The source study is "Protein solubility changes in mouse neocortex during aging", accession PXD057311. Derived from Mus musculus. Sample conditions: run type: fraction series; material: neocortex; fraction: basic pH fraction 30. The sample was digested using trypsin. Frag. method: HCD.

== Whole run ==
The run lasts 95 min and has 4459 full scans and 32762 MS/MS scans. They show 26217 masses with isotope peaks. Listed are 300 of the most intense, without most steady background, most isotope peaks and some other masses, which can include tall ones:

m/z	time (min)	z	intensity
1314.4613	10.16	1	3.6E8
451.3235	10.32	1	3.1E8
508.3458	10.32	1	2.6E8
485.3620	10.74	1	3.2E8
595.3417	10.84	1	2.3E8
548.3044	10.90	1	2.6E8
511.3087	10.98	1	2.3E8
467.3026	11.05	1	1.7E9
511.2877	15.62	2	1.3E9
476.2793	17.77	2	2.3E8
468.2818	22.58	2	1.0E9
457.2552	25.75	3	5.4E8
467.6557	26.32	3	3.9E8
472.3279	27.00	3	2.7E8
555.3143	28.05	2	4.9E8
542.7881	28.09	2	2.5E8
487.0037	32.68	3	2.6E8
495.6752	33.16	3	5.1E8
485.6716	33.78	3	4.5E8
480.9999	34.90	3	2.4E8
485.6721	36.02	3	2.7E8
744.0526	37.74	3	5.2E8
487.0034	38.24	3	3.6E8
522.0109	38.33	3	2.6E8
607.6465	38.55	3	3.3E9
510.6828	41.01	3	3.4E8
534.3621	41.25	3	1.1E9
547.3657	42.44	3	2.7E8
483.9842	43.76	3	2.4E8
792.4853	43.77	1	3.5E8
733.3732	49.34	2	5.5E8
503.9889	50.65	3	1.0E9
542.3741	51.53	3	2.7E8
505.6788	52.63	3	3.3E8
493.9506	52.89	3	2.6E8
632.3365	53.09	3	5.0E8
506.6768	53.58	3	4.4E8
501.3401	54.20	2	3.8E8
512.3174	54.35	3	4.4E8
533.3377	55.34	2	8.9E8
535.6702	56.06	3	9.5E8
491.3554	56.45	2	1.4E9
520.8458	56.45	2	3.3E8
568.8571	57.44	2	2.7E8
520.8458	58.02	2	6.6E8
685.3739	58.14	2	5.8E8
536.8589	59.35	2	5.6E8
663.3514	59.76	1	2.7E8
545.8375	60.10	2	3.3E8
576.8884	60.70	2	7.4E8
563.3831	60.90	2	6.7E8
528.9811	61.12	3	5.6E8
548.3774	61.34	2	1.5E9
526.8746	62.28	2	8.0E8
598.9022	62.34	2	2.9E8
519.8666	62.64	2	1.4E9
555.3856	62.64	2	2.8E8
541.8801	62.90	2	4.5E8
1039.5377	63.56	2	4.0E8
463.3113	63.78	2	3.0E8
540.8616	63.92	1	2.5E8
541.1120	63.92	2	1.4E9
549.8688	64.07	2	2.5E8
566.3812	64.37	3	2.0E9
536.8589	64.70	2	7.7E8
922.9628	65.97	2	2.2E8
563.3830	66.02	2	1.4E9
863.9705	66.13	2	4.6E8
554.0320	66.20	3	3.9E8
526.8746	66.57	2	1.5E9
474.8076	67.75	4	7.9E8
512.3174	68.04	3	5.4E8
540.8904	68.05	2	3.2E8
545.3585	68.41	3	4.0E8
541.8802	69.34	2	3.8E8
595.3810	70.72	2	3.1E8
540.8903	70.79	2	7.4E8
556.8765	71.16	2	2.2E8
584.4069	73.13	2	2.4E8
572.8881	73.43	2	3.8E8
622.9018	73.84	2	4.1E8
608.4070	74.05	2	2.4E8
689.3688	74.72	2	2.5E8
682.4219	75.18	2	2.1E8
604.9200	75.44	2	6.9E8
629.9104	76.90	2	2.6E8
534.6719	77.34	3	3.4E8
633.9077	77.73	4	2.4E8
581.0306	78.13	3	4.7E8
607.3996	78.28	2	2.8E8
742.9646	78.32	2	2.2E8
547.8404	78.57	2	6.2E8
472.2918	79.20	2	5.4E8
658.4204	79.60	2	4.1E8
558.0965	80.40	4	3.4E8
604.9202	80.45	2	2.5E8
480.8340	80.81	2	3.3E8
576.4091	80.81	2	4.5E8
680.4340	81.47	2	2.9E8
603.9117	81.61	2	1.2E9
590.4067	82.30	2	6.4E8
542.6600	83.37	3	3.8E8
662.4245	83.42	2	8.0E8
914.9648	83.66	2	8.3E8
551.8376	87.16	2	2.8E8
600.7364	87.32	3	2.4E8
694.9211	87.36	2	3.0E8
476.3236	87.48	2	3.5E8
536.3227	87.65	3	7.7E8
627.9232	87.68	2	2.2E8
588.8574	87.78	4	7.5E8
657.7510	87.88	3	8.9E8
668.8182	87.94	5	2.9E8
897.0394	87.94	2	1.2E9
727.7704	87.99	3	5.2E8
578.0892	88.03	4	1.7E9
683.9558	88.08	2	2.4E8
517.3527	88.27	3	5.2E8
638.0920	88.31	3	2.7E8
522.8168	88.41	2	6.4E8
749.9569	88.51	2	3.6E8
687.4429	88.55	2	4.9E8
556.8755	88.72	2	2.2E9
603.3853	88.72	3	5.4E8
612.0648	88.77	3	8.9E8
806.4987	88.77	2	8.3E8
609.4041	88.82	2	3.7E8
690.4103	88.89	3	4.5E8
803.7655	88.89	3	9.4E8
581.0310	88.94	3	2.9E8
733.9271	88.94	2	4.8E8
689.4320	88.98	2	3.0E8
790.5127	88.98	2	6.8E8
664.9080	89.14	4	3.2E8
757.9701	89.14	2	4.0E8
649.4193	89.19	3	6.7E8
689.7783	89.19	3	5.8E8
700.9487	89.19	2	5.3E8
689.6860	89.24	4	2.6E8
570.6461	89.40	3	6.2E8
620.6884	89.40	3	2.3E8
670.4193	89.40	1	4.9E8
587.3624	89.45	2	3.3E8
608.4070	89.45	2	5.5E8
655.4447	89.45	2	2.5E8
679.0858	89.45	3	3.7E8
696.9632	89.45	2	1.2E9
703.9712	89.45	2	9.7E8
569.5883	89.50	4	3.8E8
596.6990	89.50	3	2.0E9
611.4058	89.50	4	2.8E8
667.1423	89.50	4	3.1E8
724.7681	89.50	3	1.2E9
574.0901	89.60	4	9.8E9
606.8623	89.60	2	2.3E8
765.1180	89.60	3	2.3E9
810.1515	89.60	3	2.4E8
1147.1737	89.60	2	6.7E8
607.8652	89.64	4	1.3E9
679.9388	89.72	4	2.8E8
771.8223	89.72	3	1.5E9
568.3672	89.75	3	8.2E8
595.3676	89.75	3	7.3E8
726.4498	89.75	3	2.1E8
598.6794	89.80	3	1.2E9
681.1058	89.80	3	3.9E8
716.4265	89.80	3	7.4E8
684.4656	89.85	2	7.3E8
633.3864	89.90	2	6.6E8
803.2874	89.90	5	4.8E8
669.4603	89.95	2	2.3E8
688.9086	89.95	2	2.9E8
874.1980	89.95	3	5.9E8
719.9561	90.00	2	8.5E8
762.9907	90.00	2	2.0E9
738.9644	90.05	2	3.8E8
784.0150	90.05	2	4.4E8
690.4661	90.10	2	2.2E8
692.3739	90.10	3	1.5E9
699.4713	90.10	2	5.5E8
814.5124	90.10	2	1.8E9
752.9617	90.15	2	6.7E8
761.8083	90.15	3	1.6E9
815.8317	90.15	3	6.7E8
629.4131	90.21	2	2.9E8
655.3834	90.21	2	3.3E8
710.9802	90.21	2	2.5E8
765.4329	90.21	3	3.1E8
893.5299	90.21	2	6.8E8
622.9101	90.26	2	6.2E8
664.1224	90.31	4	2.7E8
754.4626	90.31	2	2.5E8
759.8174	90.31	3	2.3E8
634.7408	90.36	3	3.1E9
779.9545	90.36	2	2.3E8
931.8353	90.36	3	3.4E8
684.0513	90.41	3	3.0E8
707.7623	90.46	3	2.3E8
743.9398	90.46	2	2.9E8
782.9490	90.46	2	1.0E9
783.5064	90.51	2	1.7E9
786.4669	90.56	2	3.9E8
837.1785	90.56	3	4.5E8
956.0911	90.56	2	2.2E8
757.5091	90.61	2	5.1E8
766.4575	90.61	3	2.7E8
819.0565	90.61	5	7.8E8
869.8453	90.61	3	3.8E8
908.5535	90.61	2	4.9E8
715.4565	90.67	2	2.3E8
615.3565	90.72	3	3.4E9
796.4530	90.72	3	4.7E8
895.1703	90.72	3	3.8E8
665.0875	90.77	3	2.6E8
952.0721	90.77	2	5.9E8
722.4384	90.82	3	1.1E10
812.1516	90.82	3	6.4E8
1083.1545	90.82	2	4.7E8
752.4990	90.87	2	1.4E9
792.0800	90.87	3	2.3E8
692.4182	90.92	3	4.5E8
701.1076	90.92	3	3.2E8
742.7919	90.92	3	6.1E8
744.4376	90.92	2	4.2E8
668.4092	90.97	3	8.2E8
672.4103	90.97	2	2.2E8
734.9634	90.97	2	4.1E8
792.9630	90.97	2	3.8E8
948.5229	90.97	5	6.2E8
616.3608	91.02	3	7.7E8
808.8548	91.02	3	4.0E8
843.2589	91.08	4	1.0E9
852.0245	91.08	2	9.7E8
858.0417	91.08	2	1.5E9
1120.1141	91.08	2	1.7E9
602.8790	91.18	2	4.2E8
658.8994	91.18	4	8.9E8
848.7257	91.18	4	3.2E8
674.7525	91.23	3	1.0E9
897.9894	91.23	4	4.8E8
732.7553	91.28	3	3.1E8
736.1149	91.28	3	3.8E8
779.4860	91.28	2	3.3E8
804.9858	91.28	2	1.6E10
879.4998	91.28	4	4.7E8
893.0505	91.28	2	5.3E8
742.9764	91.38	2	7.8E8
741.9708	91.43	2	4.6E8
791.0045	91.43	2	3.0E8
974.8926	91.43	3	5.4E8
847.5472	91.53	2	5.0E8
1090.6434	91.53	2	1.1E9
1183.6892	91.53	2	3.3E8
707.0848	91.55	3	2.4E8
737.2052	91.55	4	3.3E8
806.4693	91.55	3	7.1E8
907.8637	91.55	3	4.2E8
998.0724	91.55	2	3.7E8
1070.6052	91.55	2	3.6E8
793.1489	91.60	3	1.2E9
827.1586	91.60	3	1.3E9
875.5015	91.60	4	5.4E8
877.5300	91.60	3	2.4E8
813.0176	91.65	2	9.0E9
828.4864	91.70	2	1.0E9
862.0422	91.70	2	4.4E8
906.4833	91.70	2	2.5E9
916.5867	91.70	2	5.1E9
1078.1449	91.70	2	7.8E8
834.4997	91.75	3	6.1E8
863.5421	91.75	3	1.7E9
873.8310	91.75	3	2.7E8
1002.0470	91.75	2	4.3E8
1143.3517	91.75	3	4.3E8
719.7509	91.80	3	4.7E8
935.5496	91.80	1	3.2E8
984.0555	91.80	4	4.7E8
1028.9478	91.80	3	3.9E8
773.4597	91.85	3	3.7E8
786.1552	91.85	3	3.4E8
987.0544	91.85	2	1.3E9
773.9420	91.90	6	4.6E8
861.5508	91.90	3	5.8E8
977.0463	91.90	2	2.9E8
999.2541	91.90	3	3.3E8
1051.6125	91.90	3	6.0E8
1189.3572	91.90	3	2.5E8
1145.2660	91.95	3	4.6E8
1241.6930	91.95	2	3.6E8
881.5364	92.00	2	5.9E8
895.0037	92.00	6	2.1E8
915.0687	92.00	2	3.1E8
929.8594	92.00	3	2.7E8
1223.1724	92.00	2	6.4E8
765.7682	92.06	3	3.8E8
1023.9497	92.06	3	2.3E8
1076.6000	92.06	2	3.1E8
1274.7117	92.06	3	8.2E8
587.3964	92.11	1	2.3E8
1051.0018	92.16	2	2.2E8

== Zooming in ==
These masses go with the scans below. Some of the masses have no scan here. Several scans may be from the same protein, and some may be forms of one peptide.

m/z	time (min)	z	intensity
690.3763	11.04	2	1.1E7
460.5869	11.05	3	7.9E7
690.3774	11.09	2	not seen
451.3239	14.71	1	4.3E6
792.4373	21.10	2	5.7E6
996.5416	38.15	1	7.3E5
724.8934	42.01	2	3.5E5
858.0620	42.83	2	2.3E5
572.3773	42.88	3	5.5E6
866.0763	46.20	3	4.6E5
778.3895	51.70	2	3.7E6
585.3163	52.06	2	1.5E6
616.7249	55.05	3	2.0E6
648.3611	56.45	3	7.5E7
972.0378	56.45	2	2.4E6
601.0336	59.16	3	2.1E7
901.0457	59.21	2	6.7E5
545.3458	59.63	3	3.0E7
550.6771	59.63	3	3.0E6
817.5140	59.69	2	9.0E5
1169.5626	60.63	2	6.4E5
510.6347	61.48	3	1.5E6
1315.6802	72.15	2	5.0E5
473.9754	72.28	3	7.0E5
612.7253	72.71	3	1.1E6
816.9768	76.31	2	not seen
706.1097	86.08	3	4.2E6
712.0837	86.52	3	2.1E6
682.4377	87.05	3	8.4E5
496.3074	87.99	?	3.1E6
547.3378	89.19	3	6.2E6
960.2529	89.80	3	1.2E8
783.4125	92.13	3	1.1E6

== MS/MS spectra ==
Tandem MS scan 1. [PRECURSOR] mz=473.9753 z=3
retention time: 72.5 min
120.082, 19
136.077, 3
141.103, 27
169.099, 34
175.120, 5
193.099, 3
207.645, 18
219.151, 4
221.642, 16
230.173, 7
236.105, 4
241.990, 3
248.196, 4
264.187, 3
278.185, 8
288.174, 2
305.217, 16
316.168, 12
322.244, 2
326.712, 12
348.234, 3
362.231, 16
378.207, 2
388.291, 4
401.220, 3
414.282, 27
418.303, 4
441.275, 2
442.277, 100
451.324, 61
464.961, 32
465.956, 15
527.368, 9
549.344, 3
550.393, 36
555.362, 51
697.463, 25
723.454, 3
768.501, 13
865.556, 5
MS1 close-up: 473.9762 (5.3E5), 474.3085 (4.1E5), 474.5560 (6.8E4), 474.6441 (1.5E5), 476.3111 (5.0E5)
Best candidate: (tmtpro)-HLPAFVK(tmtpro)
ID confidence: 99%
Other candidates: none
Peaks accounted for:
451.324	y1 +K(tmtpro)
550.393	y2 +V
697.463	y3 +F
768.501	y4 +A
865.556	y5 +P
442.277	b1 +(tmtpro)-H
221.642	b1(2+)
555.362	b2 +L
278.185	b2(2+)
326.712	b3(2+) +P
723.454	b4 +A
362.231	b4(2+)
414.282	a1
527.368	a2
141.103	PA-CO internal
169.099	PA internal
316.168	PAF internal
120.082	imm. F
305.217	whole tag

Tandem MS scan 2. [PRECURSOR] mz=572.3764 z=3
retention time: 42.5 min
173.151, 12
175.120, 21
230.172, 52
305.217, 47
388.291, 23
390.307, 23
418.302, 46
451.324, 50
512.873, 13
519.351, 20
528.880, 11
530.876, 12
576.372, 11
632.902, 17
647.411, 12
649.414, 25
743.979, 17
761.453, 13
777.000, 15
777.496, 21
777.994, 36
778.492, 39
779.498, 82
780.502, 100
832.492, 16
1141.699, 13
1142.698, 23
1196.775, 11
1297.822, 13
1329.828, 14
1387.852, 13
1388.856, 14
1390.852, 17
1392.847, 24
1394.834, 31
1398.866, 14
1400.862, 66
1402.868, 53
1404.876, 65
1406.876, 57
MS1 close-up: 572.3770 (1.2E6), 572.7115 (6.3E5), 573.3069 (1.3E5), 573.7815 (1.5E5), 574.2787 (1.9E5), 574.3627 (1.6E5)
Best candidate: (tmtpro)-ITGANAK(tmtpro)K(tmtpro)
ID confidence: 99%
Other candidates: none
Peaks accounted for:
451.324	y1 +K(tmtpro)
1196.775	y6
1297.822	y7 +T
649.414	y7(2+)
418.302	b1 +(tmtpro)-I
519.351	b2 +T
576.372	b3 +G
647.411	b4 +A
761.453	b5 +N
832.492	b6 +A
632.902	b7(2+) +K(tmtpro)
390.307	a1
305.217	whole tag

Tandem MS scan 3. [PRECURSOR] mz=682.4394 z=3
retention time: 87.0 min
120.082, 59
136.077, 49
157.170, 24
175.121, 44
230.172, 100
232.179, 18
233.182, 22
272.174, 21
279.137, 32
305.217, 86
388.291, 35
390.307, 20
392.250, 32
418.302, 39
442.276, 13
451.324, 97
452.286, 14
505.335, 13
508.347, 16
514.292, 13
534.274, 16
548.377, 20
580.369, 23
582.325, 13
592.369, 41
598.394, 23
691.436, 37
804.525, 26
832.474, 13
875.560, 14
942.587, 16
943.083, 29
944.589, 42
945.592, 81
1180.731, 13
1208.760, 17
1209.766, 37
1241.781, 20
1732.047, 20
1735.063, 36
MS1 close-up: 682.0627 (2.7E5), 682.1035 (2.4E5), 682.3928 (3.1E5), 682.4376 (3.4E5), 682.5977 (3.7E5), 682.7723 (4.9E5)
Best candidate: (tmtpro)-SLSVIASAK(tmtpro)EK(tmtpro)
ID confidence: 99%
Other candidates: none
Peaks accounted for:
451.324	y1 +K(tmtpro)
580.369	y2 +E
1241.781	y6
392.250	b1 +(tmtpro)-S
505.335	b2 +L
592.369	b3 +S
691.436	b4 +V
804.525	b5 +I
875.560	b6 +A
944.589	b7-H2O
305.217	whole tag

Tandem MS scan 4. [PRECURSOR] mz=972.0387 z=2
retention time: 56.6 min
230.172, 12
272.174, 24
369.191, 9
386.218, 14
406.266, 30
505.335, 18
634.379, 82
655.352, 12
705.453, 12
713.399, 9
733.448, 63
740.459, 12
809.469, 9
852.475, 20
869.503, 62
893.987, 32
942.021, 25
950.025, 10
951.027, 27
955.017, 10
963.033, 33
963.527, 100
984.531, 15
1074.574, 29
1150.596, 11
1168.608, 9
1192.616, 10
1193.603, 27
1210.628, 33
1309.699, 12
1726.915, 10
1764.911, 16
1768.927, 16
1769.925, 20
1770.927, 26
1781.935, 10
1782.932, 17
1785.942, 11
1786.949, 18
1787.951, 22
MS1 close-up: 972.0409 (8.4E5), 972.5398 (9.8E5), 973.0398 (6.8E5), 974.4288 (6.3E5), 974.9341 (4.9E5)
Best candidate: (tmtpro)-TVEVPEDEVVRNPR
ID confidence: 99%
Other candidates: none
Peaks accounted for:
272.174	y2 +PR
386.218	y3 +N
740.459	y6 +VVR
869.503	y7 +E
984.531	y8 +D
1210.628	y10 +PE
1309.699	y11 +V
655.352	y11(2+)
406.266	b1 +(tmtpro)-T
505.335	b2 +V
634.379	b3 +E
733.448	b4 +V
1074.574	b7 +PED
369.191	y3-NH3
852.475	y7-NH3
1192.616	y10-H2O
1193.603	y10-NH3
705.453	a4
963.033	parent-H2O(2+)
963.527	parent-NH3(2+)

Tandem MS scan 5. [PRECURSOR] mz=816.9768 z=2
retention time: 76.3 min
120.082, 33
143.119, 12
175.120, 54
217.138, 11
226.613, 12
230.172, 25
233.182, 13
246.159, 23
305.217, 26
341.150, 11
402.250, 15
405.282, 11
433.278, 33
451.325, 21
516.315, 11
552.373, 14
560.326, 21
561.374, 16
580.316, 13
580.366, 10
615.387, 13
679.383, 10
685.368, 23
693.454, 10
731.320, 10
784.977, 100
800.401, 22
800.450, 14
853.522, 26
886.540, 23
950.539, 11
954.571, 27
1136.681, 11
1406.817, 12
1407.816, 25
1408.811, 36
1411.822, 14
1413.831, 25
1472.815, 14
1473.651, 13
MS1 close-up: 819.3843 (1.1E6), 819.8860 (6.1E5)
Best candidate: (tmtpro)-QM(ox)VTGLMTK(tmtpro)
ID confidence: 99%
Other candidates: none
Peaks accounted for:
451.325	y1 +K(tmtpro)
552.373	y2 +T
853.522	y5 +GLM
954.571	y6 +T
433.278	b1 +(tmtpro)-Q
580.316	b2 +M(ox)
679.383	b3 +V
950.539	b6 +TGL
1136.681	y8-CH4SO
516.315	b2-CH4SO
615.387	b3-CH4SO
886.540	b6-CH4SO
405.282	a1
784.977	parent-CH4SO(2+)
305.217	whole tag

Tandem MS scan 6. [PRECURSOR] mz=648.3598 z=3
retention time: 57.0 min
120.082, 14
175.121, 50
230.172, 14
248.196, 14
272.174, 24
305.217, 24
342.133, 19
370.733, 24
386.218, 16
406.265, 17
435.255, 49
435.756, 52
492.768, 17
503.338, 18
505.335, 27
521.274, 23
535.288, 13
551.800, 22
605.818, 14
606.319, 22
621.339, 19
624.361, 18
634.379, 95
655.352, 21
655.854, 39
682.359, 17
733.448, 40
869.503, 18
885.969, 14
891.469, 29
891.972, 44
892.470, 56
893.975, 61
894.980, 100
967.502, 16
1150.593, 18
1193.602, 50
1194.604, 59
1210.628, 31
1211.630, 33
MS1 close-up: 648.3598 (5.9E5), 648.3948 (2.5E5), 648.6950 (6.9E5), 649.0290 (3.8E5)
The same neutral mass as scan 4, in a different charge state and at about the same time. Recurring here: scan 4's b2, b3, b4, y2, y3, y7, y10 and y11(2+).
Best candidate: (tmtpro)-TVEVPEDEVVRNPR
ID confidence: 99%
Other candidates: none
Peaks accounted for:
175.121	y1 +R
272.174	y2 +P
386.218	y3 +N
370.733	y6(2+) +VVR
869.503	y7 +E
435.255	y7(2+)
492.768	y8(2+) +D
1210.628	y10 +PE
605.818	y10(2+)
655.352	y11(2+) +V
406.265	b1 +(tmtpro)-T
505.335	b2 +V
634.379	b3 +E
733.448	b4 +V
624.361	y5-NH3
967.502	y8-NH3
1193.602	y10-NH3
342.133	PED internal
305.217	whole tag
435.756	y7(2+) iso1
1194.604	y10-NH3 iso1
1211.630	y10 iso1

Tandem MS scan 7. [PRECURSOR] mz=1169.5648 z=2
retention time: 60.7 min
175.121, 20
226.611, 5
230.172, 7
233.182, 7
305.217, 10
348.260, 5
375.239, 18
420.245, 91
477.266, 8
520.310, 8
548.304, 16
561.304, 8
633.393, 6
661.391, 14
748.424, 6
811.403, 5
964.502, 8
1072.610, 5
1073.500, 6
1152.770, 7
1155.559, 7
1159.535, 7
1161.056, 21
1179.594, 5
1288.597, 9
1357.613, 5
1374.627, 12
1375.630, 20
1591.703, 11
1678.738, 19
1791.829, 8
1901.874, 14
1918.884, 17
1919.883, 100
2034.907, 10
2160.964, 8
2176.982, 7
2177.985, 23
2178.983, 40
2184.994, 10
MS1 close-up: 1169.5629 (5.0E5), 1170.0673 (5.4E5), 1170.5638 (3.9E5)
Best candidate: (tmtpro)-DGALSSESGASSSSYSGESLR
ID confidence: 99%
Other candidates: none
Peaks accounted for:
175.121	y1 +R
375.239	y3 +SL
561.304	y5 +GE
811.403	y7 +YS
1159.535	y11
1374.627	y14 +SGA
1918.884	y20
420.245	b1 +(tmtpro)-D
477.266	b2 +G
548.304	b3 +A
661.391	b4 +L
748.424	b5 +S
964.502	b7 +SE
1179.594	b10 +SGA
520.310	a3
633.393	a4
1161.056	parent-NH3(2+)
305.217	whole tag

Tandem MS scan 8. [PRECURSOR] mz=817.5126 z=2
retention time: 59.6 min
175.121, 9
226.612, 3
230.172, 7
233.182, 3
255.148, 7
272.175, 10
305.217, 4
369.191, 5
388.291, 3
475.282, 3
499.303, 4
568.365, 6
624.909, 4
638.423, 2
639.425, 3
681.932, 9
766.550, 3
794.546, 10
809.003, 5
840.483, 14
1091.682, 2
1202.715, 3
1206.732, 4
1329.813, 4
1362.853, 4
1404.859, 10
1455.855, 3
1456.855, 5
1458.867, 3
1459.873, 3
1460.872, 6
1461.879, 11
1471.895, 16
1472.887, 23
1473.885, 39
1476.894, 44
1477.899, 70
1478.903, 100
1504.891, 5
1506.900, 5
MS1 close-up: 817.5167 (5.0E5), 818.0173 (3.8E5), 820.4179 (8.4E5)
Best candidate: (tmtpro)-GK(tmtpro)PLMLNPR
ID confidence: 99%
Other candidates: none
Peaks accounted for:
175.121	y1 +R
272.175	y2 +P
499.303	y4 +LN
840.483	y7 +PLM
794.546	b2 +(tmtpro)-GK(tmtpro)
568.365	b5(2+) +PLM
624.909	b6(2+) +L
1362.853	b7 +N
681.932	b7(2+)
255.148	y2-NH3
369.191	y3-NH3
766.550	a2
809.003	parent-NH3(2+)
305.217	whole tag

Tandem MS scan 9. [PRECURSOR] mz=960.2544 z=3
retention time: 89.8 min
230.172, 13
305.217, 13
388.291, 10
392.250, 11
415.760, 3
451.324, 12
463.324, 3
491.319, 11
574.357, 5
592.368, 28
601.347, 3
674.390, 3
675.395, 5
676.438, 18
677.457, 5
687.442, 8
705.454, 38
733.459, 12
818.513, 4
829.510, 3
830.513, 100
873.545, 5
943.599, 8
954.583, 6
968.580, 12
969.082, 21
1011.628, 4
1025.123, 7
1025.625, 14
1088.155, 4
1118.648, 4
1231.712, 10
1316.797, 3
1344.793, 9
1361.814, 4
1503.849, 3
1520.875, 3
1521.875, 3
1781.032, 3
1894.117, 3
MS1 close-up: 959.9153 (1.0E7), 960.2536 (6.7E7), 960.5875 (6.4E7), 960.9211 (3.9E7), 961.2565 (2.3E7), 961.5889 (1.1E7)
Best candidate: (tmtpro)-SVTLPASSALSANK(tmtpro)IPGPQK(tmtpro)
ID confidence: 99%
Other candidates: none
Peaks accounted for:
451.324	y1 +K(tmtpro)
676.438	y3 +PQ
733.459	y4 +G
830.513	y5 +P
415.760	y5(2+)
943.599	y6 +I
392.250	b1 +(tmtpro)-S
491.319	b2 +V
592.368	b3 +T
705.454	b4 +L
873.545	b6 +PA
1118.648	b9 +SSA
1503.849	b13
968.580	b14(2+) +K(tmtpro)
1025.123	b15(2+) +I
574.357	b3-H2O
687.442	b4-H2O
463.324	a2
677.457	a4
954.583	parent-NH3(3+)
305.217	whole tag
969.082	b14(2+) iso1
1025.625	b15(2+) iso1

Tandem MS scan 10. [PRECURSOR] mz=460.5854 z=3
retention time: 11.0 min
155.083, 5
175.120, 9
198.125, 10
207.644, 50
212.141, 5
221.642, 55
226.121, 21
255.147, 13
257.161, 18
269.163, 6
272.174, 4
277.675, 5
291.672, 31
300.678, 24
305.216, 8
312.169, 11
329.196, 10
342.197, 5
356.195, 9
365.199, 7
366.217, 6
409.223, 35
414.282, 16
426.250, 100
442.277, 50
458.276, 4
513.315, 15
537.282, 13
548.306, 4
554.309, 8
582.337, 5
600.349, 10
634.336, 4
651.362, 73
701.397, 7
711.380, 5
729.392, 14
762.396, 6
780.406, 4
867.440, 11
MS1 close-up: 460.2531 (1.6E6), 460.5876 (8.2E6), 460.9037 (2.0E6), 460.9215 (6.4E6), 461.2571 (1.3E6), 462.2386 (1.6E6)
Best candidate: (tmtpro)-HASEPQPGPR
ID confidence: 99%
Other candidates: none
Peaks accounted for:
175.120	y1 +R
272.174	y2 +P
329.196	y3 +G
426.250	y4 +P
554.309	y5 +Q
651.362	y6 +P
780.406	y7 +E
867.440	y8 +S
442.277	b1 +(tmtpro)-H
221.642	b1(2+)
513.315	b2 +A
257.161	b2(2+)
600.349	b3 +S
300.678	b3(2+)
729.392	b4 +E
365.199	b4(2+)
255.147	y2-NH3
312.169	y3-NH3
409.223	y4-NH3
537.282	y5-NH3
634.336	y6-NH3
762.396	y7-H2O
582.337	b3-H2O
291.672	b3-H2O(2+)
711.380	b4-H2O
356.195	b4-H2O(2+)
414.282	a1
701.397	a4
155.083	PG internal
198.125	PQ-CO internal
226.121	PQ internal
305.216	whole tag

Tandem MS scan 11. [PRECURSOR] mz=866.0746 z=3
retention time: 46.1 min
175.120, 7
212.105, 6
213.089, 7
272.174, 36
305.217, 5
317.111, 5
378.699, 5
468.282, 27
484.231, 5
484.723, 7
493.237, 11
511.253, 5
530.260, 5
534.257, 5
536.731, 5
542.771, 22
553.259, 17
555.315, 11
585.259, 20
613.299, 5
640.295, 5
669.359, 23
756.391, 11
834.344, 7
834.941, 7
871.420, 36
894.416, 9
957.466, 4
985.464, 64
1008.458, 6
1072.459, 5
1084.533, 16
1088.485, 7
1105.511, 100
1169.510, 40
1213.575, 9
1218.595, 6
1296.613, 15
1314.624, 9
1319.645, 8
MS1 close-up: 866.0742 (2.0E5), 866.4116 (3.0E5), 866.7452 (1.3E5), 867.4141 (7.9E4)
Best candidate: (tmtpro)-YSNSDNVETIPNSGHM(ox)EEPR
ID confidence: 99%
Other candidates: none
Peaks accounted for:
175.120	y1 +R
272.174	y2 +P
530.260	y4 +EE
1072.459	y9
536.731	y9(2+)
1169.510	y10 +P
585.259	y10(2+)
468.282	b1 +(tmtpro)-Y
555.315	b2 +S
669.359	b3 +N
756.391	b4 +S
871.420	b5 +D
985.464	b6 +N
1084.533	b7 +V
1213.575	b8 +E
1314.624	b9 +T
613.299	y5-CH4SO
894.416	y8-CH4SO
1008.458	y9-CH4SO
1105.511	y10-CH4SO
553.259	y10-CH4SO(2+)
1218.595	y11-CH4SO
1319.645	y12-CH4SO
1296.613	b9-H2O
957.466	a6
212.105	PN internal
317.111	NSD internal
305.217	whole tag

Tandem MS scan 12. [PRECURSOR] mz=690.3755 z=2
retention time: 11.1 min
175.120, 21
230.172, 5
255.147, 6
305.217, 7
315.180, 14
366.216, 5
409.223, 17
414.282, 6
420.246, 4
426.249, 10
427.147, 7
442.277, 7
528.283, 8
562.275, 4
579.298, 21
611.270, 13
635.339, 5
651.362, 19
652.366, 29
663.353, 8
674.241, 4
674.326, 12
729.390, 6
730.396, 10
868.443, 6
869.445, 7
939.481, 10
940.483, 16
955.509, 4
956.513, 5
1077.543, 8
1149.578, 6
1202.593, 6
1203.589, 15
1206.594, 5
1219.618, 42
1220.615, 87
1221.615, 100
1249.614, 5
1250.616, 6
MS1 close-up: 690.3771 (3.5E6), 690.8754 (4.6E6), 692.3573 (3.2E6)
The same neutral mass as scan 10, at another charge and at about the same time. Shared peaks include scan 10's b1, b4, y1, y4 and y6.
Best candidate: (tmtpro)-HASEPQPGPR
ID confidence: 90%
Other candidates: none
Peaks accounted for:
175.120	y1 +R
426.249	y4 +PGP
651.362	y6 +PQ
442.277	b1 +(tmtpro)-H
729.390	b4 +ASE
255.147	y2-NH3
409.223	y4-NH3
414.282	a1
305.217	whole tag

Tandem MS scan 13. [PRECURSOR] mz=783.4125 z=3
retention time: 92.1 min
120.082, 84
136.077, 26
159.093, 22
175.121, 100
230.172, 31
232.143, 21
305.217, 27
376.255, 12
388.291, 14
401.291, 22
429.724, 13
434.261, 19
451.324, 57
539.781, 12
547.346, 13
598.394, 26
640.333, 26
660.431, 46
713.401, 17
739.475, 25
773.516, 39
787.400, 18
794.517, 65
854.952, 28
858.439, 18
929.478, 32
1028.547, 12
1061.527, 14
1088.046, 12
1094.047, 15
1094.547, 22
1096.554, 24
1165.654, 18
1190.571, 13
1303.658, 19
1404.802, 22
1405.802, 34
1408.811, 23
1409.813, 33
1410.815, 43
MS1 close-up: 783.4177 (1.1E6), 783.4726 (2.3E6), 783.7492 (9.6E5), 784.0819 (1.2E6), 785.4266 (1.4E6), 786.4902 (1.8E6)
Best candidate: (tmtpro)-GYDFAAVLEWFAERVDR
ID confidence: 90%
Other candidates: none
Peaks accounted for:
175.121	y1 +R
539.781	y8(2+)
854.952	y14(2+)
640.333	b3 +(tmtpro)-GYD
787.400	b4 +F
858.439	b5 +A
929.478	b6 +A
1028.547	b7 +V
1061.527	y8-NH3
1190.571	y9-NH3
1303.658	y10-NH3
120.082	imm. F
136.077	imm. Y
159.093	imm. W
305.217	whole tag

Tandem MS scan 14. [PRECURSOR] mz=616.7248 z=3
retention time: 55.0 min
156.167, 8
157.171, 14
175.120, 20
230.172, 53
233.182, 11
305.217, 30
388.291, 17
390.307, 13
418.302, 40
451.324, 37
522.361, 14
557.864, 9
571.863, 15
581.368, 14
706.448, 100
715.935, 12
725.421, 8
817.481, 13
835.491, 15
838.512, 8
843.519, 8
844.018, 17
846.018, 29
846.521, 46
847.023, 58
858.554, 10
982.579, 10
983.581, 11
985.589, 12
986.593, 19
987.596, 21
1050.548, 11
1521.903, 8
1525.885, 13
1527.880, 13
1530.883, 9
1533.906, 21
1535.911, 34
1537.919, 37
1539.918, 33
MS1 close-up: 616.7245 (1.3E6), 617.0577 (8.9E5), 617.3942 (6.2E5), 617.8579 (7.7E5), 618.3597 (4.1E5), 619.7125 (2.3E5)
Best candidate: (tmtpro)-LYK(tmtpro)EPSAK(tmtpro)
ID confidence: 99%
Other candidates: none
Peaks accounted for:
451.324	y1 +K(tmtpro)
522.361	y2 +A
706.448	y4 +PS
835.491	y5 +E
715.935	y7(2+) +YK(tmtpro)
418.302	b1 +(tmtpro)-L
581.368	b2 +Y
571.863	b4(2+) +K(tmtpro)E
817.481	y5-H2O
390.307	a1
725.421	YK(tmtpro)E internal
305.217	whole tag

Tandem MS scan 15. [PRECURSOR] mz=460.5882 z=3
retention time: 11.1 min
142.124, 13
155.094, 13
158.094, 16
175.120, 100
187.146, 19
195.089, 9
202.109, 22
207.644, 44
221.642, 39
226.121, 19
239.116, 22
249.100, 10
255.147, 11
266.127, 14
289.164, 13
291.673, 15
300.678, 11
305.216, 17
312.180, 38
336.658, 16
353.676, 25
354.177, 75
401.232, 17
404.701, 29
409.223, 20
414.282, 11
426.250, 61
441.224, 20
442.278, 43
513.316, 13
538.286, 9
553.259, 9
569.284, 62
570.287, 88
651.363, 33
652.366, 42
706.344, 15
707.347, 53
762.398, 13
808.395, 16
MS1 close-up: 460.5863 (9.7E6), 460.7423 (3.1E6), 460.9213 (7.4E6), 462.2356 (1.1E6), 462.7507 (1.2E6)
Same neutral mass as scan 12, at another charge and at about the same time. Shared peaks include that scan's b1, y1, y4 and y6.
Best candidate: (tmtpro)-HASEPQPGPR
ID confidence: 99%
Other candidates: none
Peaks accounted for:
175.120	y1 +R
426.250	y4 +PGP
651.363	y6 +PQ
442.278	b1 +(tmtpro)-H
221.642	b1(2+)
513.316	b2 +A
300.678	b3(2+) +S
158.094	y1-NH3
255.147	y2-NH3
409.223	y4-NH3
762.398	y7-H2O
291.673	b3-H2O(2+)
414.282	a1
305.216	whole tag

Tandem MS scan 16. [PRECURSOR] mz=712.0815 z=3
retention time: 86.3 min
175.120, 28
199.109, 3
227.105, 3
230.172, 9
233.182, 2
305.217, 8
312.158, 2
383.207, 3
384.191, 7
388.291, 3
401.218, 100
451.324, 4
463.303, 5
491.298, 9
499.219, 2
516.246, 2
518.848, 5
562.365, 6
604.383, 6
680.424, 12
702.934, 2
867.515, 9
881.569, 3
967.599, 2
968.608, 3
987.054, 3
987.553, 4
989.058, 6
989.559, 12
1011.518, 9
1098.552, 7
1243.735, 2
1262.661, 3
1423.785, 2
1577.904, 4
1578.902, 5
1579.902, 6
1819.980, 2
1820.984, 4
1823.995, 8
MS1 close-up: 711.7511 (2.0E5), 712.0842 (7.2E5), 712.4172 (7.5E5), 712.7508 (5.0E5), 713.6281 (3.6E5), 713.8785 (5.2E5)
Best candidate: (tmtpro)-WLK(tmtpro)SPTTPVDPER
ID confidence: 99%
Other candidates: none
Peaks accounted for:
175.120	y1 +R
401.218	y3 +PE
516.246	y4 +D
1011.518	y9
1098.552	y10 +S
491.298	b1 +(tmtpro)-W
604.383	b2 +L
518.848	b3(2+) +K(tmtpro)
562.365	b4(2+) +S
867.515	b10(2+)
383.207	y3-H2O
384.191	y3-NH3
499.219	y4-NH3
702.934	b7-H2O(2+)
463.303	a1
199.109	PT internal
227.105	PE internal
312.158	PVD internal
305.217	whole tag

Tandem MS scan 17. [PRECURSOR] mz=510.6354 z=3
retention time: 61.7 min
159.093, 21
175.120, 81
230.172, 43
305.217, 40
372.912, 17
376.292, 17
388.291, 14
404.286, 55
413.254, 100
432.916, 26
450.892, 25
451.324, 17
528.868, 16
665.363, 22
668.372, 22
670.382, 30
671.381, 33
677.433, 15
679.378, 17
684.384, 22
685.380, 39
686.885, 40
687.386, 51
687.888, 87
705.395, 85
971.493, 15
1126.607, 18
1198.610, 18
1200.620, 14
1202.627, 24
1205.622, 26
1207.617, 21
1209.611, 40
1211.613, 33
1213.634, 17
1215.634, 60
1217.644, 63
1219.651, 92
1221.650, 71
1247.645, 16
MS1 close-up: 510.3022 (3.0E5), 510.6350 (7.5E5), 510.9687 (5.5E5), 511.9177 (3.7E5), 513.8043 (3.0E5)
Best candidate: (tmtpro)-VWDMSK(tmtpro)R
ID confidence: 85%
Other candidates: anything else (15%)
Peaks accounted for:
175.120	y1 +R
413.254	y4(2+) +MSK(tmtpro)
1126.607	y6 +WD
404.286	b1 +(tmtpro)-V
705.395	b3 +WD
677.433	y3-NH3
687.386	b3-H2O
376.292	a1
159.093	imm. W
305.217	whole tag

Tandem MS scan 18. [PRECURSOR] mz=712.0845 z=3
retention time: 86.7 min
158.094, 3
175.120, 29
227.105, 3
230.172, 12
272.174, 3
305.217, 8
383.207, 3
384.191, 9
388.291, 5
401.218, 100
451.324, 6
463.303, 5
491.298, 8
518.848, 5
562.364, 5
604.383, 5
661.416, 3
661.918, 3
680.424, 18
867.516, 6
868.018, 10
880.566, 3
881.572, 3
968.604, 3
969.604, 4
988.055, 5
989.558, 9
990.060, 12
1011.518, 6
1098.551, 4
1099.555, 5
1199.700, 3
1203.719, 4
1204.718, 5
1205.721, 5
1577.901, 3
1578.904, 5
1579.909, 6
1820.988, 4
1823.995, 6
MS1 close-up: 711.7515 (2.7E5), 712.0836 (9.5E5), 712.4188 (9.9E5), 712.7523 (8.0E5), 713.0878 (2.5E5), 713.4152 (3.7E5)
The same precursor as scan 16 and at about the same time. The peaks in common include that scan's b2, b3(2+), b4(2+), b10(2+), y1, y3, y9 and y10.
Best candidate: (tmtpro)-WLK(tmtpro)SPTTPVDPER
ID confidence: 99%
Other candidates: none
Peaks accounted for:
175.120	y1 +R
401.218	y3 +PE
1011.518	y9
1098.551	y10 +S
491.298	b1 +(tmtpro)-W
604.383	b2 +L
518.848	b3(2+) +K(tmtpro)
562.364	b4(2+) +S
661.416	b6(2+) +PT
867.516	b10(2+)
158.094	y1-NH3
383.207	y3-H2O
384.191	y3-NH3
463.303	a1
227.105	PE internal
305.217	whole tag
661.918	b6(2+) iso1
868.018	b10(2+) iso1
1099.555	y10 iso1

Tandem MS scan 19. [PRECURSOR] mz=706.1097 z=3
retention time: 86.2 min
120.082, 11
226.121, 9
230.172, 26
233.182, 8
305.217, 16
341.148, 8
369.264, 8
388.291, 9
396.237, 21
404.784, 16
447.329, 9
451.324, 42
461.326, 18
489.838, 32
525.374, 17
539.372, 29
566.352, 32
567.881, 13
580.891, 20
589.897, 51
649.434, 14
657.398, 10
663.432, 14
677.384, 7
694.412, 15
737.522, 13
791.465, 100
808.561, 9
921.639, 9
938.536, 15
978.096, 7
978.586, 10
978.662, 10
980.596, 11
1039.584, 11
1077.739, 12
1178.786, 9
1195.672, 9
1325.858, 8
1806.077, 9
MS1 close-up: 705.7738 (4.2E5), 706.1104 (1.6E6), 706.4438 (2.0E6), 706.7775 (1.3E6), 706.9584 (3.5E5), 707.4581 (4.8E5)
Best candidate: (tmtpro)-K(tmtpro)AIGVTFPQDK(tmtpro)
ID confidence: 99%
Other candidates: none
Peaks accounted for:
451.324	y1 +K(tmtpro)
566.352	y2 +D
694.412	y3 +Q
791.465	y4 +P
396.237	y4(2+)
938.536	y5 +F
1039.584	y6 +T
1195.672	y8 +GV
737.522	b1 +(tmtpro)-K(tmtpro)
369.264	b1(2+)
808.561	b2 +A
404.784	b2(2+)
921.639	b3 +I
461.326	b3(2+)
978.662	b4 +G
489.838	b4(2+)
1077.739	b5 +V
539.372	b5(2+)
1178.786	b6 +T
589.897	b6(2+)
1325.858	b7 +F
663.432	b7(2+)
677.384	y3-NH3
580.891	b6-H2O(2+)
226.121	PQ internal
341.148	PQD internal
120.082	imm. F
305.217	whole tag

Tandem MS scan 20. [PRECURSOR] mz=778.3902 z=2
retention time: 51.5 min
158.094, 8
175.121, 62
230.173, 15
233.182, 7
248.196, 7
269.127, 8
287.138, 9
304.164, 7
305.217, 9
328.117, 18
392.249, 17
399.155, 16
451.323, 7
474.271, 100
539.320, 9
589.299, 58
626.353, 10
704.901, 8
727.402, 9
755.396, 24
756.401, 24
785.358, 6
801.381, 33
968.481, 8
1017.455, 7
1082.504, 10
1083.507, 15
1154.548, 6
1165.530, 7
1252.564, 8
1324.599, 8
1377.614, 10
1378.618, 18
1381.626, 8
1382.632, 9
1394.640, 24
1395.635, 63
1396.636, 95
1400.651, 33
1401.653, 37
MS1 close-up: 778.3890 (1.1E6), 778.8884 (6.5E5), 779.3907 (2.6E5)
Best candidate: (tmtpro)-SFSEPDDAVER
ID confidence: 99%
Other candidates: none
Peaks accounted for:
175.121	y1 +R
304.164	y2 +E
474.271	y4 +AV
589.299	y5 +D
801.381	y7 +PD
1017.455	y9 +SE
392.249	b1 +(tmtpro)-S
539.320	b2 +F
626.353	b3 +S
755.396	b4 +E
1082.504	b7 +PDD
158.094	y1-NH3
287.138	y2-NH3
727.402	a4
328.117	PDD internal
399.155	PDDA internal
305.217	whole tag

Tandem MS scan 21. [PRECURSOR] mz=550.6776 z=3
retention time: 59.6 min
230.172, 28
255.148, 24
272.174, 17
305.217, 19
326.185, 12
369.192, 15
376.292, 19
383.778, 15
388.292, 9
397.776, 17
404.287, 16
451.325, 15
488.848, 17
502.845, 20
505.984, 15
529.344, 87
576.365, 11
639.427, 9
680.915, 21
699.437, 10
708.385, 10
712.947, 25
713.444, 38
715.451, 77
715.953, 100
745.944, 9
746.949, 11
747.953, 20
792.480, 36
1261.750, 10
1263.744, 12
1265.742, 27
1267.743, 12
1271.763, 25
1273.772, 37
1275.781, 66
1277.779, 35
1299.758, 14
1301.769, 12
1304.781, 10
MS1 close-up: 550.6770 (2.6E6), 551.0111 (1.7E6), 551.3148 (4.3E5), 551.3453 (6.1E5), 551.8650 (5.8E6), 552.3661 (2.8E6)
Best candidate: (tmtpro)-GK(tmtpro)PLM(ox)LNPR
ID confidence: 98%
Other candidates: none
Peaks accounted for:
272.174	y2 +PR
397.776	b2(2+) +(tmtpro)-GK(tmtpro)
502.845	b4(2+) +PL
576.365	b5(2+) +M(ox)
255.148	y2-NH3
369.192	y3-NH3
1271.763	y8-NH3
680.915	b7-H2O(2+)
305.217	whole tag

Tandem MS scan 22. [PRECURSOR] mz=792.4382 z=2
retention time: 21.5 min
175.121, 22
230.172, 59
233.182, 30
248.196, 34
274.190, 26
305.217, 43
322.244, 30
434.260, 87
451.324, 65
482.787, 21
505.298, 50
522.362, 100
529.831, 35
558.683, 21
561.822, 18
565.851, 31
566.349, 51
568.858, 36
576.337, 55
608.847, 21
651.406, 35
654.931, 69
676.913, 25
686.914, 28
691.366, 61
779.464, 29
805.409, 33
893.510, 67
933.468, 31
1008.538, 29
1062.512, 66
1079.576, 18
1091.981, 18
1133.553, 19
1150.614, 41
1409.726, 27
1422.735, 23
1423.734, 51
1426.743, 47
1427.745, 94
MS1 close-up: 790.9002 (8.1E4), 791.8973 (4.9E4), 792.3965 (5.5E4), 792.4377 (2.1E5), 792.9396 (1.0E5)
Best candidate: (tmtpro)-EAADNQEAK(tmtpro)
ID confidence: 99%
Other candidates: none
Peaks accounted for:
451.324	y1 +K(tmtpro)
522.362	y2 +A
651.406	y3 +E
779.464	y4 +Q
893.510	y5 +N
1008.538	y6 +D
1079.576	y7 +A
1150.614	y8 +A
434.260	b1 +(tmtpro)-E
505.298	b2 +A
576.337	b3 +A
691.366	b4 +D
805.409	b5 +N
933.468	b6 +Q
1062.512	b7 +E
1133.553	b8 +A
305.217	whole tag

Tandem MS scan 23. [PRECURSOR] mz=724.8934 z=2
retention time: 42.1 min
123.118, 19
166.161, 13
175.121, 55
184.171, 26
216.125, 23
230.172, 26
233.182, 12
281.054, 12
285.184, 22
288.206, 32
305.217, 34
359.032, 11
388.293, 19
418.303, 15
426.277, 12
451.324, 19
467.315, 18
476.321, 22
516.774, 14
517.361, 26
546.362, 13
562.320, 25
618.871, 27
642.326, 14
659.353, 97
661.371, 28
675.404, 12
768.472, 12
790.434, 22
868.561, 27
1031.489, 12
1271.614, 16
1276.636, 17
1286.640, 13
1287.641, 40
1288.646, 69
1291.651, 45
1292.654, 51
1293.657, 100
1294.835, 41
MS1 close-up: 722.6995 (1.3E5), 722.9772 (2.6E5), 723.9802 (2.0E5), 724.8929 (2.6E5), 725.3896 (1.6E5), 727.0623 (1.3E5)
Best candidate: (tmtpro)-LQEDNQELR
ID confidence: 99%
Other candidates: none
Peaks accounted for:
175.121	y1 +R
288.206	y2 +L
659.353	y5 +NQE
1031.489	y8 +QED
418.303	b1 +(tmtpro)-L
546.362	b2 +Q
675.404	b3 +E
790.434	b4 +D
642.326	y5-NH3
305.217	whole tag

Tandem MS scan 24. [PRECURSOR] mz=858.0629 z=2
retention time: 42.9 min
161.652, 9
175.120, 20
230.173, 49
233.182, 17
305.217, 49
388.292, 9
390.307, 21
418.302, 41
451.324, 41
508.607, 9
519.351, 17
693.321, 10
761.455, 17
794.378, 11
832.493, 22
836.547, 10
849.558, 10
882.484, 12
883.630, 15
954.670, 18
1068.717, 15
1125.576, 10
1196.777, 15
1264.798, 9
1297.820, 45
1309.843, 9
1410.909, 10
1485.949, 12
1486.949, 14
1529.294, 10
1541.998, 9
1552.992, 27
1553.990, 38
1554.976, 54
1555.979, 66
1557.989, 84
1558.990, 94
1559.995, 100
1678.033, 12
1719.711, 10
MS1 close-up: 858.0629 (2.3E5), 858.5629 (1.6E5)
The same neutral mass as scan 2, at another charge and at about the same time. The peaks in common include that scan's b1, b2, b5, b6, y1, y6 and y7.
Best candidate: (tmtpro)-ITGANAK(tmtpro)K(tmtpro)
ID confidence: 99%
Other candidates: none
Peaks accounted for:
451.324	y1 +K(tmtpro)
883.630	y2 +K(tmtpro)
954.670	y3 +A
1068.717	y4 +N
1196.777	y6 +GA
1297.820	y7 +T
418.302	b1 +(tmtpro)-I
519.351	b2 +T
761.455	b5 +GAN
832.493	b6 +A
1264.798	b7 +K(tmtpro)
390.307	a1
305.217	whole tag

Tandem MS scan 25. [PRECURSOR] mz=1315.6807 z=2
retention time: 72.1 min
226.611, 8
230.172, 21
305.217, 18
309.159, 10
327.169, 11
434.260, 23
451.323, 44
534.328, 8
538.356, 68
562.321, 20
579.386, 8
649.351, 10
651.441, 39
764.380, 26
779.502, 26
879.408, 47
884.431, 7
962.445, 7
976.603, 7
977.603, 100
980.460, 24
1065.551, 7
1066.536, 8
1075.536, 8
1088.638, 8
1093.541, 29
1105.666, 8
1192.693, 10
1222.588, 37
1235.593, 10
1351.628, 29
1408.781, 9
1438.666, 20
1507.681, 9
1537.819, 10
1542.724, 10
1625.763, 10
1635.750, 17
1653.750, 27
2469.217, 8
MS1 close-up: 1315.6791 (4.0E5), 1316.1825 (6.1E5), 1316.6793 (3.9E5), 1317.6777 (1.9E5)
Best candidate: (tmtpro)-EQSDDTLEESSQPTQISK(tmtpro)
ID confidence: 99%
Other candidates: none
Peaks accounted for:
451.323	y1 +K(tmtpro)
538.356	y2 +S
651.441	y3 +I
779.502	y4 +Q
977.603	y6 +PT
1105.666	y7 +Q
1192.693	y8 +S
1408.781	y10 +ES
1537.819	y11 +E
434.260	b1 +(tmtpro)-E
562.321	b2 +Q
649.351	b3 +S
764.380	b4 +D
879.408	b5 +D
980.460	b6 +T
1093.541	b7 +L
1222.588	b8 +E
1351.628	b9 +E
1438.666	b10 +S
1653.750	b12 +SQ
1088.638	y7-NH3
962.445	b6-H2O
1075.536	b7-H2O
1507.681	b11-H2O
1635.750	b12-H2O
534.328	a2
1065.551	a7
1625.763	a12
309.159	QPT-H2O internal
327.169	QPT internal
305.217	whole tag

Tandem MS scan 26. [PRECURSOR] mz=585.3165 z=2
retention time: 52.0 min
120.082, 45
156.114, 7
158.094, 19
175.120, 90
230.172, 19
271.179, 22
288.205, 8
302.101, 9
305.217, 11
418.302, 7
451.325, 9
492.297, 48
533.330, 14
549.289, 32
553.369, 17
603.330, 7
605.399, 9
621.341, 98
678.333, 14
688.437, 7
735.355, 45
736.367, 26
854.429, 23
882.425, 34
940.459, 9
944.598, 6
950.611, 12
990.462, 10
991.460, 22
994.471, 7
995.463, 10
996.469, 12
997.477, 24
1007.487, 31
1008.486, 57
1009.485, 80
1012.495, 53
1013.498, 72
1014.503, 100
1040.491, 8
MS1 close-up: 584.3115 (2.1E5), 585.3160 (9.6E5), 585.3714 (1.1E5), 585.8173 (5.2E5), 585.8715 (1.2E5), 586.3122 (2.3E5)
Best candidate: (tmtpro)-EDEGFLR
ID confidence: 99%
Other candidates: none
Peaks accounted for:
175.120	y1 +R
288.205	y2 +L
492.297	y4 +GF
621.341	y5 +E
736.367	y6 +D
549.289	b2 +(tmtpro)-ED
678.333	b3 +E
735.355	b4 +G
882.425	b5 +F
158.094	y1-NH3
271.179	y2-NH3
603.330	y5-H2O
854.429	a5
302.101	DEG internal
120.082	imm. F
305.217	whole tag

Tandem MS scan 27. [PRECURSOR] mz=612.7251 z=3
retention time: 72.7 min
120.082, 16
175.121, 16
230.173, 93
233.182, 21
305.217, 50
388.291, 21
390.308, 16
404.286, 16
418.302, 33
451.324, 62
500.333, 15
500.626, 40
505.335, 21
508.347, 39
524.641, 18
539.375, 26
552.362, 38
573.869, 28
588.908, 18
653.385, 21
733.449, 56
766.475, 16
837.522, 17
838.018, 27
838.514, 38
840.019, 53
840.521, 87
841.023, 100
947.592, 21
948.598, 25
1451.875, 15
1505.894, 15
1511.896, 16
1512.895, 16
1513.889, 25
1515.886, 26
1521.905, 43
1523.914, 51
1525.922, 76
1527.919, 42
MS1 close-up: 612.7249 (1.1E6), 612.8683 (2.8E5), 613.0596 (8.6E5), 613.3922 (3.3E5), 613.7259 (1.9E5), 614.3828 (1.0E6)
Best candidate: (tmtpro)-LSLDYGK(tmtpro)K(tmtpro)
ID confidence: 95%
Other candidates: none
Peaks accounted for:
451.324	y1 +K(tmtpro)
552.362	y4(2+) +YGK(tmtpro)
418.302	b1 +(tmtpro)-L
505.335	b2 +S
733.449	b4 +LD
390.308	a1
305.217	whole tag

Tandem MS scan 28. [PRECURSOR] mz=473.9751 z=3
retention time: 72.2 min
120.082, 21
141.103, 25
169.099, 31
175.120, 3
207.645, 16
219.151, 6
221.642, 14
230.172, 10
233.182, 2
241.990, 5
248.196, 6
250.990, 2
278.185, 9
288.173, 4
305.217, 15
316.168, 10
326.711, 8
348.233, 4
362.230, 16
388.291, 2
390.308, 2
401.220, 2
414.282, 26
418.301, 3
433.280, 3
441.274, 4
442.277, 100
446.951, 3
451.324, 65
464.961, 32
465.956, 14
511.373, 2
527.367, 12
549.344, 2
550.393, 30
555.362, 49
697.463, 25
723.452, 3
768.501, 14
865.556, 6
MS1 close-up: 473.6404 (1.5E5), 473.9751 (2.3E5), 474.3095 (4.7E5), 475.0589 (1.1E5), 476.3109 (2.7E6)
Same precursor as scan 1 and at about the same time. Recurring here: scan 1's b3(2+), b4, b4(2+), y1, y2, y3, y4 and y5.
Best candidate: (tmtpro)-HLPAFVK(tmtpro)
ID confidence: 99%
Other candidates: none
Peaks accounted for:
451.324	y1 +K(tmtpro)
550.393	y2 +V
697.463	y3 +F
768.501	y4 +A
865.556	y5 +P
433.280	y5(2+)
442.277	b1 +(tmtpro)-H
221.642	b1(2+)
555.362	b2 +L
278.185	b2(2+)
326.711	b3(2+) +P
723.452	b4 +A
362.230	b4(2+)
414.282	a1
527.367	a2
141.103	PA-CO internal
169.099	PA internal
316.168	PAF internal
120.082	imm. F
305.217	whole tag

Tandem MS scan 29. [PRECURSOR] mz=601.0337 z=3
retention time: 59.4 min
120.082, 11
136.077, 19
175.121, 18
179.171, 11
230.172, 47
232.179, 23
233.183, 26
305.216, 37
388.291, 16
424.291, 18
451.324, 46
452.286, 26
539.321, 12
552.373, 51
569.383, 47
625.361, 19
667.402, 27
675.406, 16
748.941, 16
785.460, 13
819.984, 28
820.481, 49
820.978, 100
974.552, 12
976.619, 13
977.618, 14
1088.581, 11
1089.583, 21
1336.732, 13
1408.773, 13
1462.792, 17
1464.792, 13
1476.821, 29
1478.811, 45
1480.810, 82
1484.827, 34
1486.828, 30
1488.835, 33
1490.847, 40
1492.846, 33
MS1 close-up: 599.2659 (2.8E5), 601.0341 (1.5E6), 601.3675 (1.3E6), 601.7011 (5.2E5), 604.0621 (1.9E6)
Best candidate: (tmtpro)-FSYK(tmtpro)DTK(tmtpro)
ID confidence: 99%
Other candidates: none
Peaks accounted for:
451.324	y1 +K(tmtpro)
552.373	y2 +T
667.402	y3 +D
675.406	y6(2+) +SYK(tmtpro)
452.286	b1 +(tmtpro)-F
539.321	b2 +S
625.361	b5(2+) +YK(tmtpro)D
424.291	a1
120.082	imm. F
136.077	imm. Y
305.216	whole tag

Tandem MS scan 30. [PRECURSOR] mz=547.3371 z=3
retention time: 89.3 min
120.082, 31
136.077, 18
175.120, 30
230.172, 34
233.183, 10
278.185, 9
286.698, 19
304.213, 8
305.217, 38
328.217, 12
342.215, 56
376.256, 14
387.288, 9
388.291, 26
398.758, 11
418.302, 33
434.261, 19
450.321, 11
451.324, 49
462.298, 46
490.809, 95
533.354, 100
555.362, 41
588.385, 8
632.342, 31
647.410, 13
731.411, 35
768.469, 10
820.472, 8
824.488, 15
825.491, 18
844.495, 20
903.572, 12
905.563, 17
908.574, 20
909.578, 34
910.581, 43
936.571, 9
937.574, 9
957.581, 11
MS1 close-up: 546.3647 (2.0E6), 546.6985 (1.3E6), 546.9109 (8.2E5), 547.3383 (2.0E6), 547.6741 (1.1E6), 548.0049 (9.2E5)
Best candidate: (tmtpro)-LHQLLVGAELSR
ID confidence: 99%
Other candidates: none
Peaks accounted for:
175.120	y1 +R
632.342	y6
731.411	y7 +V
844.495	y8 +L
957.581	y9 +L
418.302	b1 +(tmtpro)-L
555.362	b2 +H
278.185	b2(2+)
342.215	b3(2+) +Q
398.758	b4(2+) +L
305.217	whole tag

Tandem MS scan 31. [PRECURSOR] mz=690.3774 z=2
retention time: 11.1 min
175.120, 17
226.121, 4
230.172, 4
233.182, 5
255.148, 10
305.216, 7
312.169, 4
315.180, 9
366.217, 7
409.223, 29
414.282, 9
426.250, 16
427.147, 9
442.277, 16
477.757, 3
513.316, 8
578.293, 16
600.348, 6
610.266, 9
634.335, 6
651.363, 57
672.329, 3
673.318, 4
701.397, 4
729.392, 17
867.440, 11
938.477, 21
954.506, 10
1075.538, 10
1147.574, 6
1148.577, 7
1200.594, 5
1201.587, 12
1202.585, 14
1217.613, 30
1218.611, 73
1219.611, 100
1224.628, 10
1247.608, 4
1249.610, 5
Same neutral mass as scan 15, in a different charge state and at about the same time. Recurring here: scan 15's b1, b2, y1, y4 and y6.
Best candidate: (tmtpro)-HASEPQPGPR
ID confidence: 99%
Other candidates: none
Peaks accounted for:
175.120	y1 +R
426.250	y4 +PGP
651.363	y6 +PQ
867.440	y8 +SE
938.477	y9 +A
442.277	b1 +(tmtpro)-H
513.316	b2 +A
600.348	b3 +S
729.392	b4 +E
954.506	b6 +PQ
477.757	b6(2+)
255.148	y2-NH3
312.169	y3-NH3
409.223	y4-NH3
634.335	y6-NH3
414.282	a1
701.397	a4
226.121	PQ internal
305.216	whole tag

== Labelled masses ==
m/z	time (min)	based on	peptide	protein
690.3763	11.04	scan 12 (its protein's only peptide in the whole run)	(tmtpro)-HASEPQPGPR	Dlgap3 (rests on one peptide)
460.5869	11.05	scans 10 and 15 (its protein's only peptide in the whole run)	(tmtpro)-HASEPQPGPR	Dlgap3 (rests on one peptide)
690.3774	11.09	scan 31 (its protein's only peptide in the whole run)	(tmtpro)-HASEPQPGPR	Dlgap3 (rests on one peptide)
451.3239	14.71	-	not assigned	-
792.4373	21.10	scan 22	(tmtpro)-EAADNQEAK(tmtpro)	Sparcl1
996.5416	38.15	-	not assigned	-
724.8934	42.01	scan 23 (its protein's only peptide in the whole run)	(tmtpro)-LQEDNQELR	Ccdc85a (rests on one peptide)
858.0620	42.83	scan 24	(tmtpro)-ITGANAK(tmtpro)K(tmtpro)	Ehd3 (or a close relative)
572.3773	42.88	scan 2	(tmtpro)-ITGANAK(tmtpro)K(tmtpro)	Ehd3 (or a close relative)
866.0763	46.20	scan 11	(tmtpro)-YSNSDNVETIPNSGHM(ox)EEPR	Gpr158
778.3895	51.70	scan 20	(tmtpro)-SFSEPDDAVER	Lmo7
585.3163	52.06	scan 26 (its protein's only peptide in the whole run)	(tmtpro)-EDEGFLR	Kcna3 (rests on one peptide)
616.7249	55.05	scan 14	(tmtpro)-LYK(tmtpro)EPSAK(tmtpro)	Camsap2 (or a close relative)
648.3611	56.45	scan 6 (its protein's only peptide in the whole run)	(tmtpro)-TVEVPEDEVVRNPR	Mtdh (rests on one peptide)
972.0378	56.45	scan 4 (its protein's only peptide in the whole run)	(tmtpro)-TVEVPEDEVVRNPR	Mtdh (rests on one peptide)
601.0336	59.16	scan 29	(tmtpro)-FSYK(tmtpro)DTK(tmtpro)	Lmo7
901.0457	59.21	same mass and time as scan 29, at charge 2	(tmtpro)-FSYK(tmtpro)DTK(tmtpro)	Lmo7
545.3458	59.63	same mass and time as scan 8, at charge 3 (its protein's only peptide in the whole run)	(tmtpro)-GK(tmtpro)PLMLNPR	Me2 (rests on one peptide)
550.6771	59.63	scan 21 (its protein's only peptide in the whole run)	(tmtpro)-GK(tmtpro)PLM(ox)LNPR	Me2 (rests on one peptide)
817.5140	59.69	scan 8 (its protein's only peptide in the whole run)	(tmtpro)-GK(tmtpro)PLMLNPR	Me2 (rests on one peptide)
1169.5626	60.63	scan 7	(tmtpro)-DGALSSESGASSSSYSGESLR	Ccdc177
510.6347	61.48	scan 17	(tmtpro)-VWDMSK(tmtpro)R	Copa
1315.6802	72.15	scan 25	(tmtpro)-EQSDDTLEESSQPTQISK(tmtpro)	Sparcl1
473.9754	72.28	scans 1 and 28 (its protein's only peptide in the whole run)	(tmtpro)-HLPAFVK(tmtpro)	Tti2 (rests on one peptide)
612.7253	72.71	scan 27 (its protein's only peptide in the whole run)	(tmtpro)-LSLDYGK(tmtpro)K(tmtpro)	Tuba8 (rests on one peptide)
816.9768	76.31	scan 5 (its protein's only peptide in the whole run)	(tmtpro)-QM(ox)VTGLMTK(tmtpro)	Miga2 (rests on one peptide)
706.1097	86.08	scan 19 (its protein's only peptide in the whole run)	(tmtpro)-K(tmtpro)AIGVTFPQDK(tmtpro)	Dhdh (rests on one peptide)
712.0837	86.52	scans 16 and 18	(tmtpro)-WLK(tmtpro)SPTTPVDPER	Camsap2
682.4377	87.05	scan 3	(tmtpro)-SLSVIASAK(tmtpro)EK(tmtpro)	Gpr158
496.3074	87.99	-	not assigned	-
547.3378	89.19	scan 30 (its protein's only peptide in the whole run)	(tmtpro)-LHQLLVGAELSR	Zcchc18 (rests on one peptide)
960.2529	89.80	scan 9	(tmtpro)-SVTLPASSALSANK(tmtpro)IPGPQK(tmtpro)	Gpr158
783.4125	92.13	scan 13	(tmtpro)-GYDFAAVLEWFAERVDR	Ehd3 (or a close relative)

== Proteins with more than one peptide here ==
- Scans 2, 13 and 24: 2 peptides of EH domain-containing protein 3 (Ehd3, Q9QXY6). These scans cover residues 168-184 and 462-469 of its 535 residues. Each could also come from a close relative.
- Scans 3, 9 and 11: 3 peptides of Metabotropic glycine receptor (Gpr158, Q8C419). These scans cover residues 902-912, 943-962 and 1181-1200 of its 1200 residues.
- Scans 14, 16 and 18: 2 peptides of Calmodulin-regulated spectrin-associated protein 2 (Camsap2, Q8C1B1). These scans cover residues 833-845 and 1324-1331 of its 1461 residues. 1 of the peptides could also come from a close relative.
- Scans 20 and 29: 2 peptides of LIM domain only 7 (Lmo7, A0AAQ4VMW3). These scans cover residues 486-496 and 1090-1096 of its 1713 residues.
- Scans 22 and 25: 2 peptides of SPARC-like protein 1 (Sparcl1, P70663). These scans cover residues 238-255 and 387-395 of its 650 residues.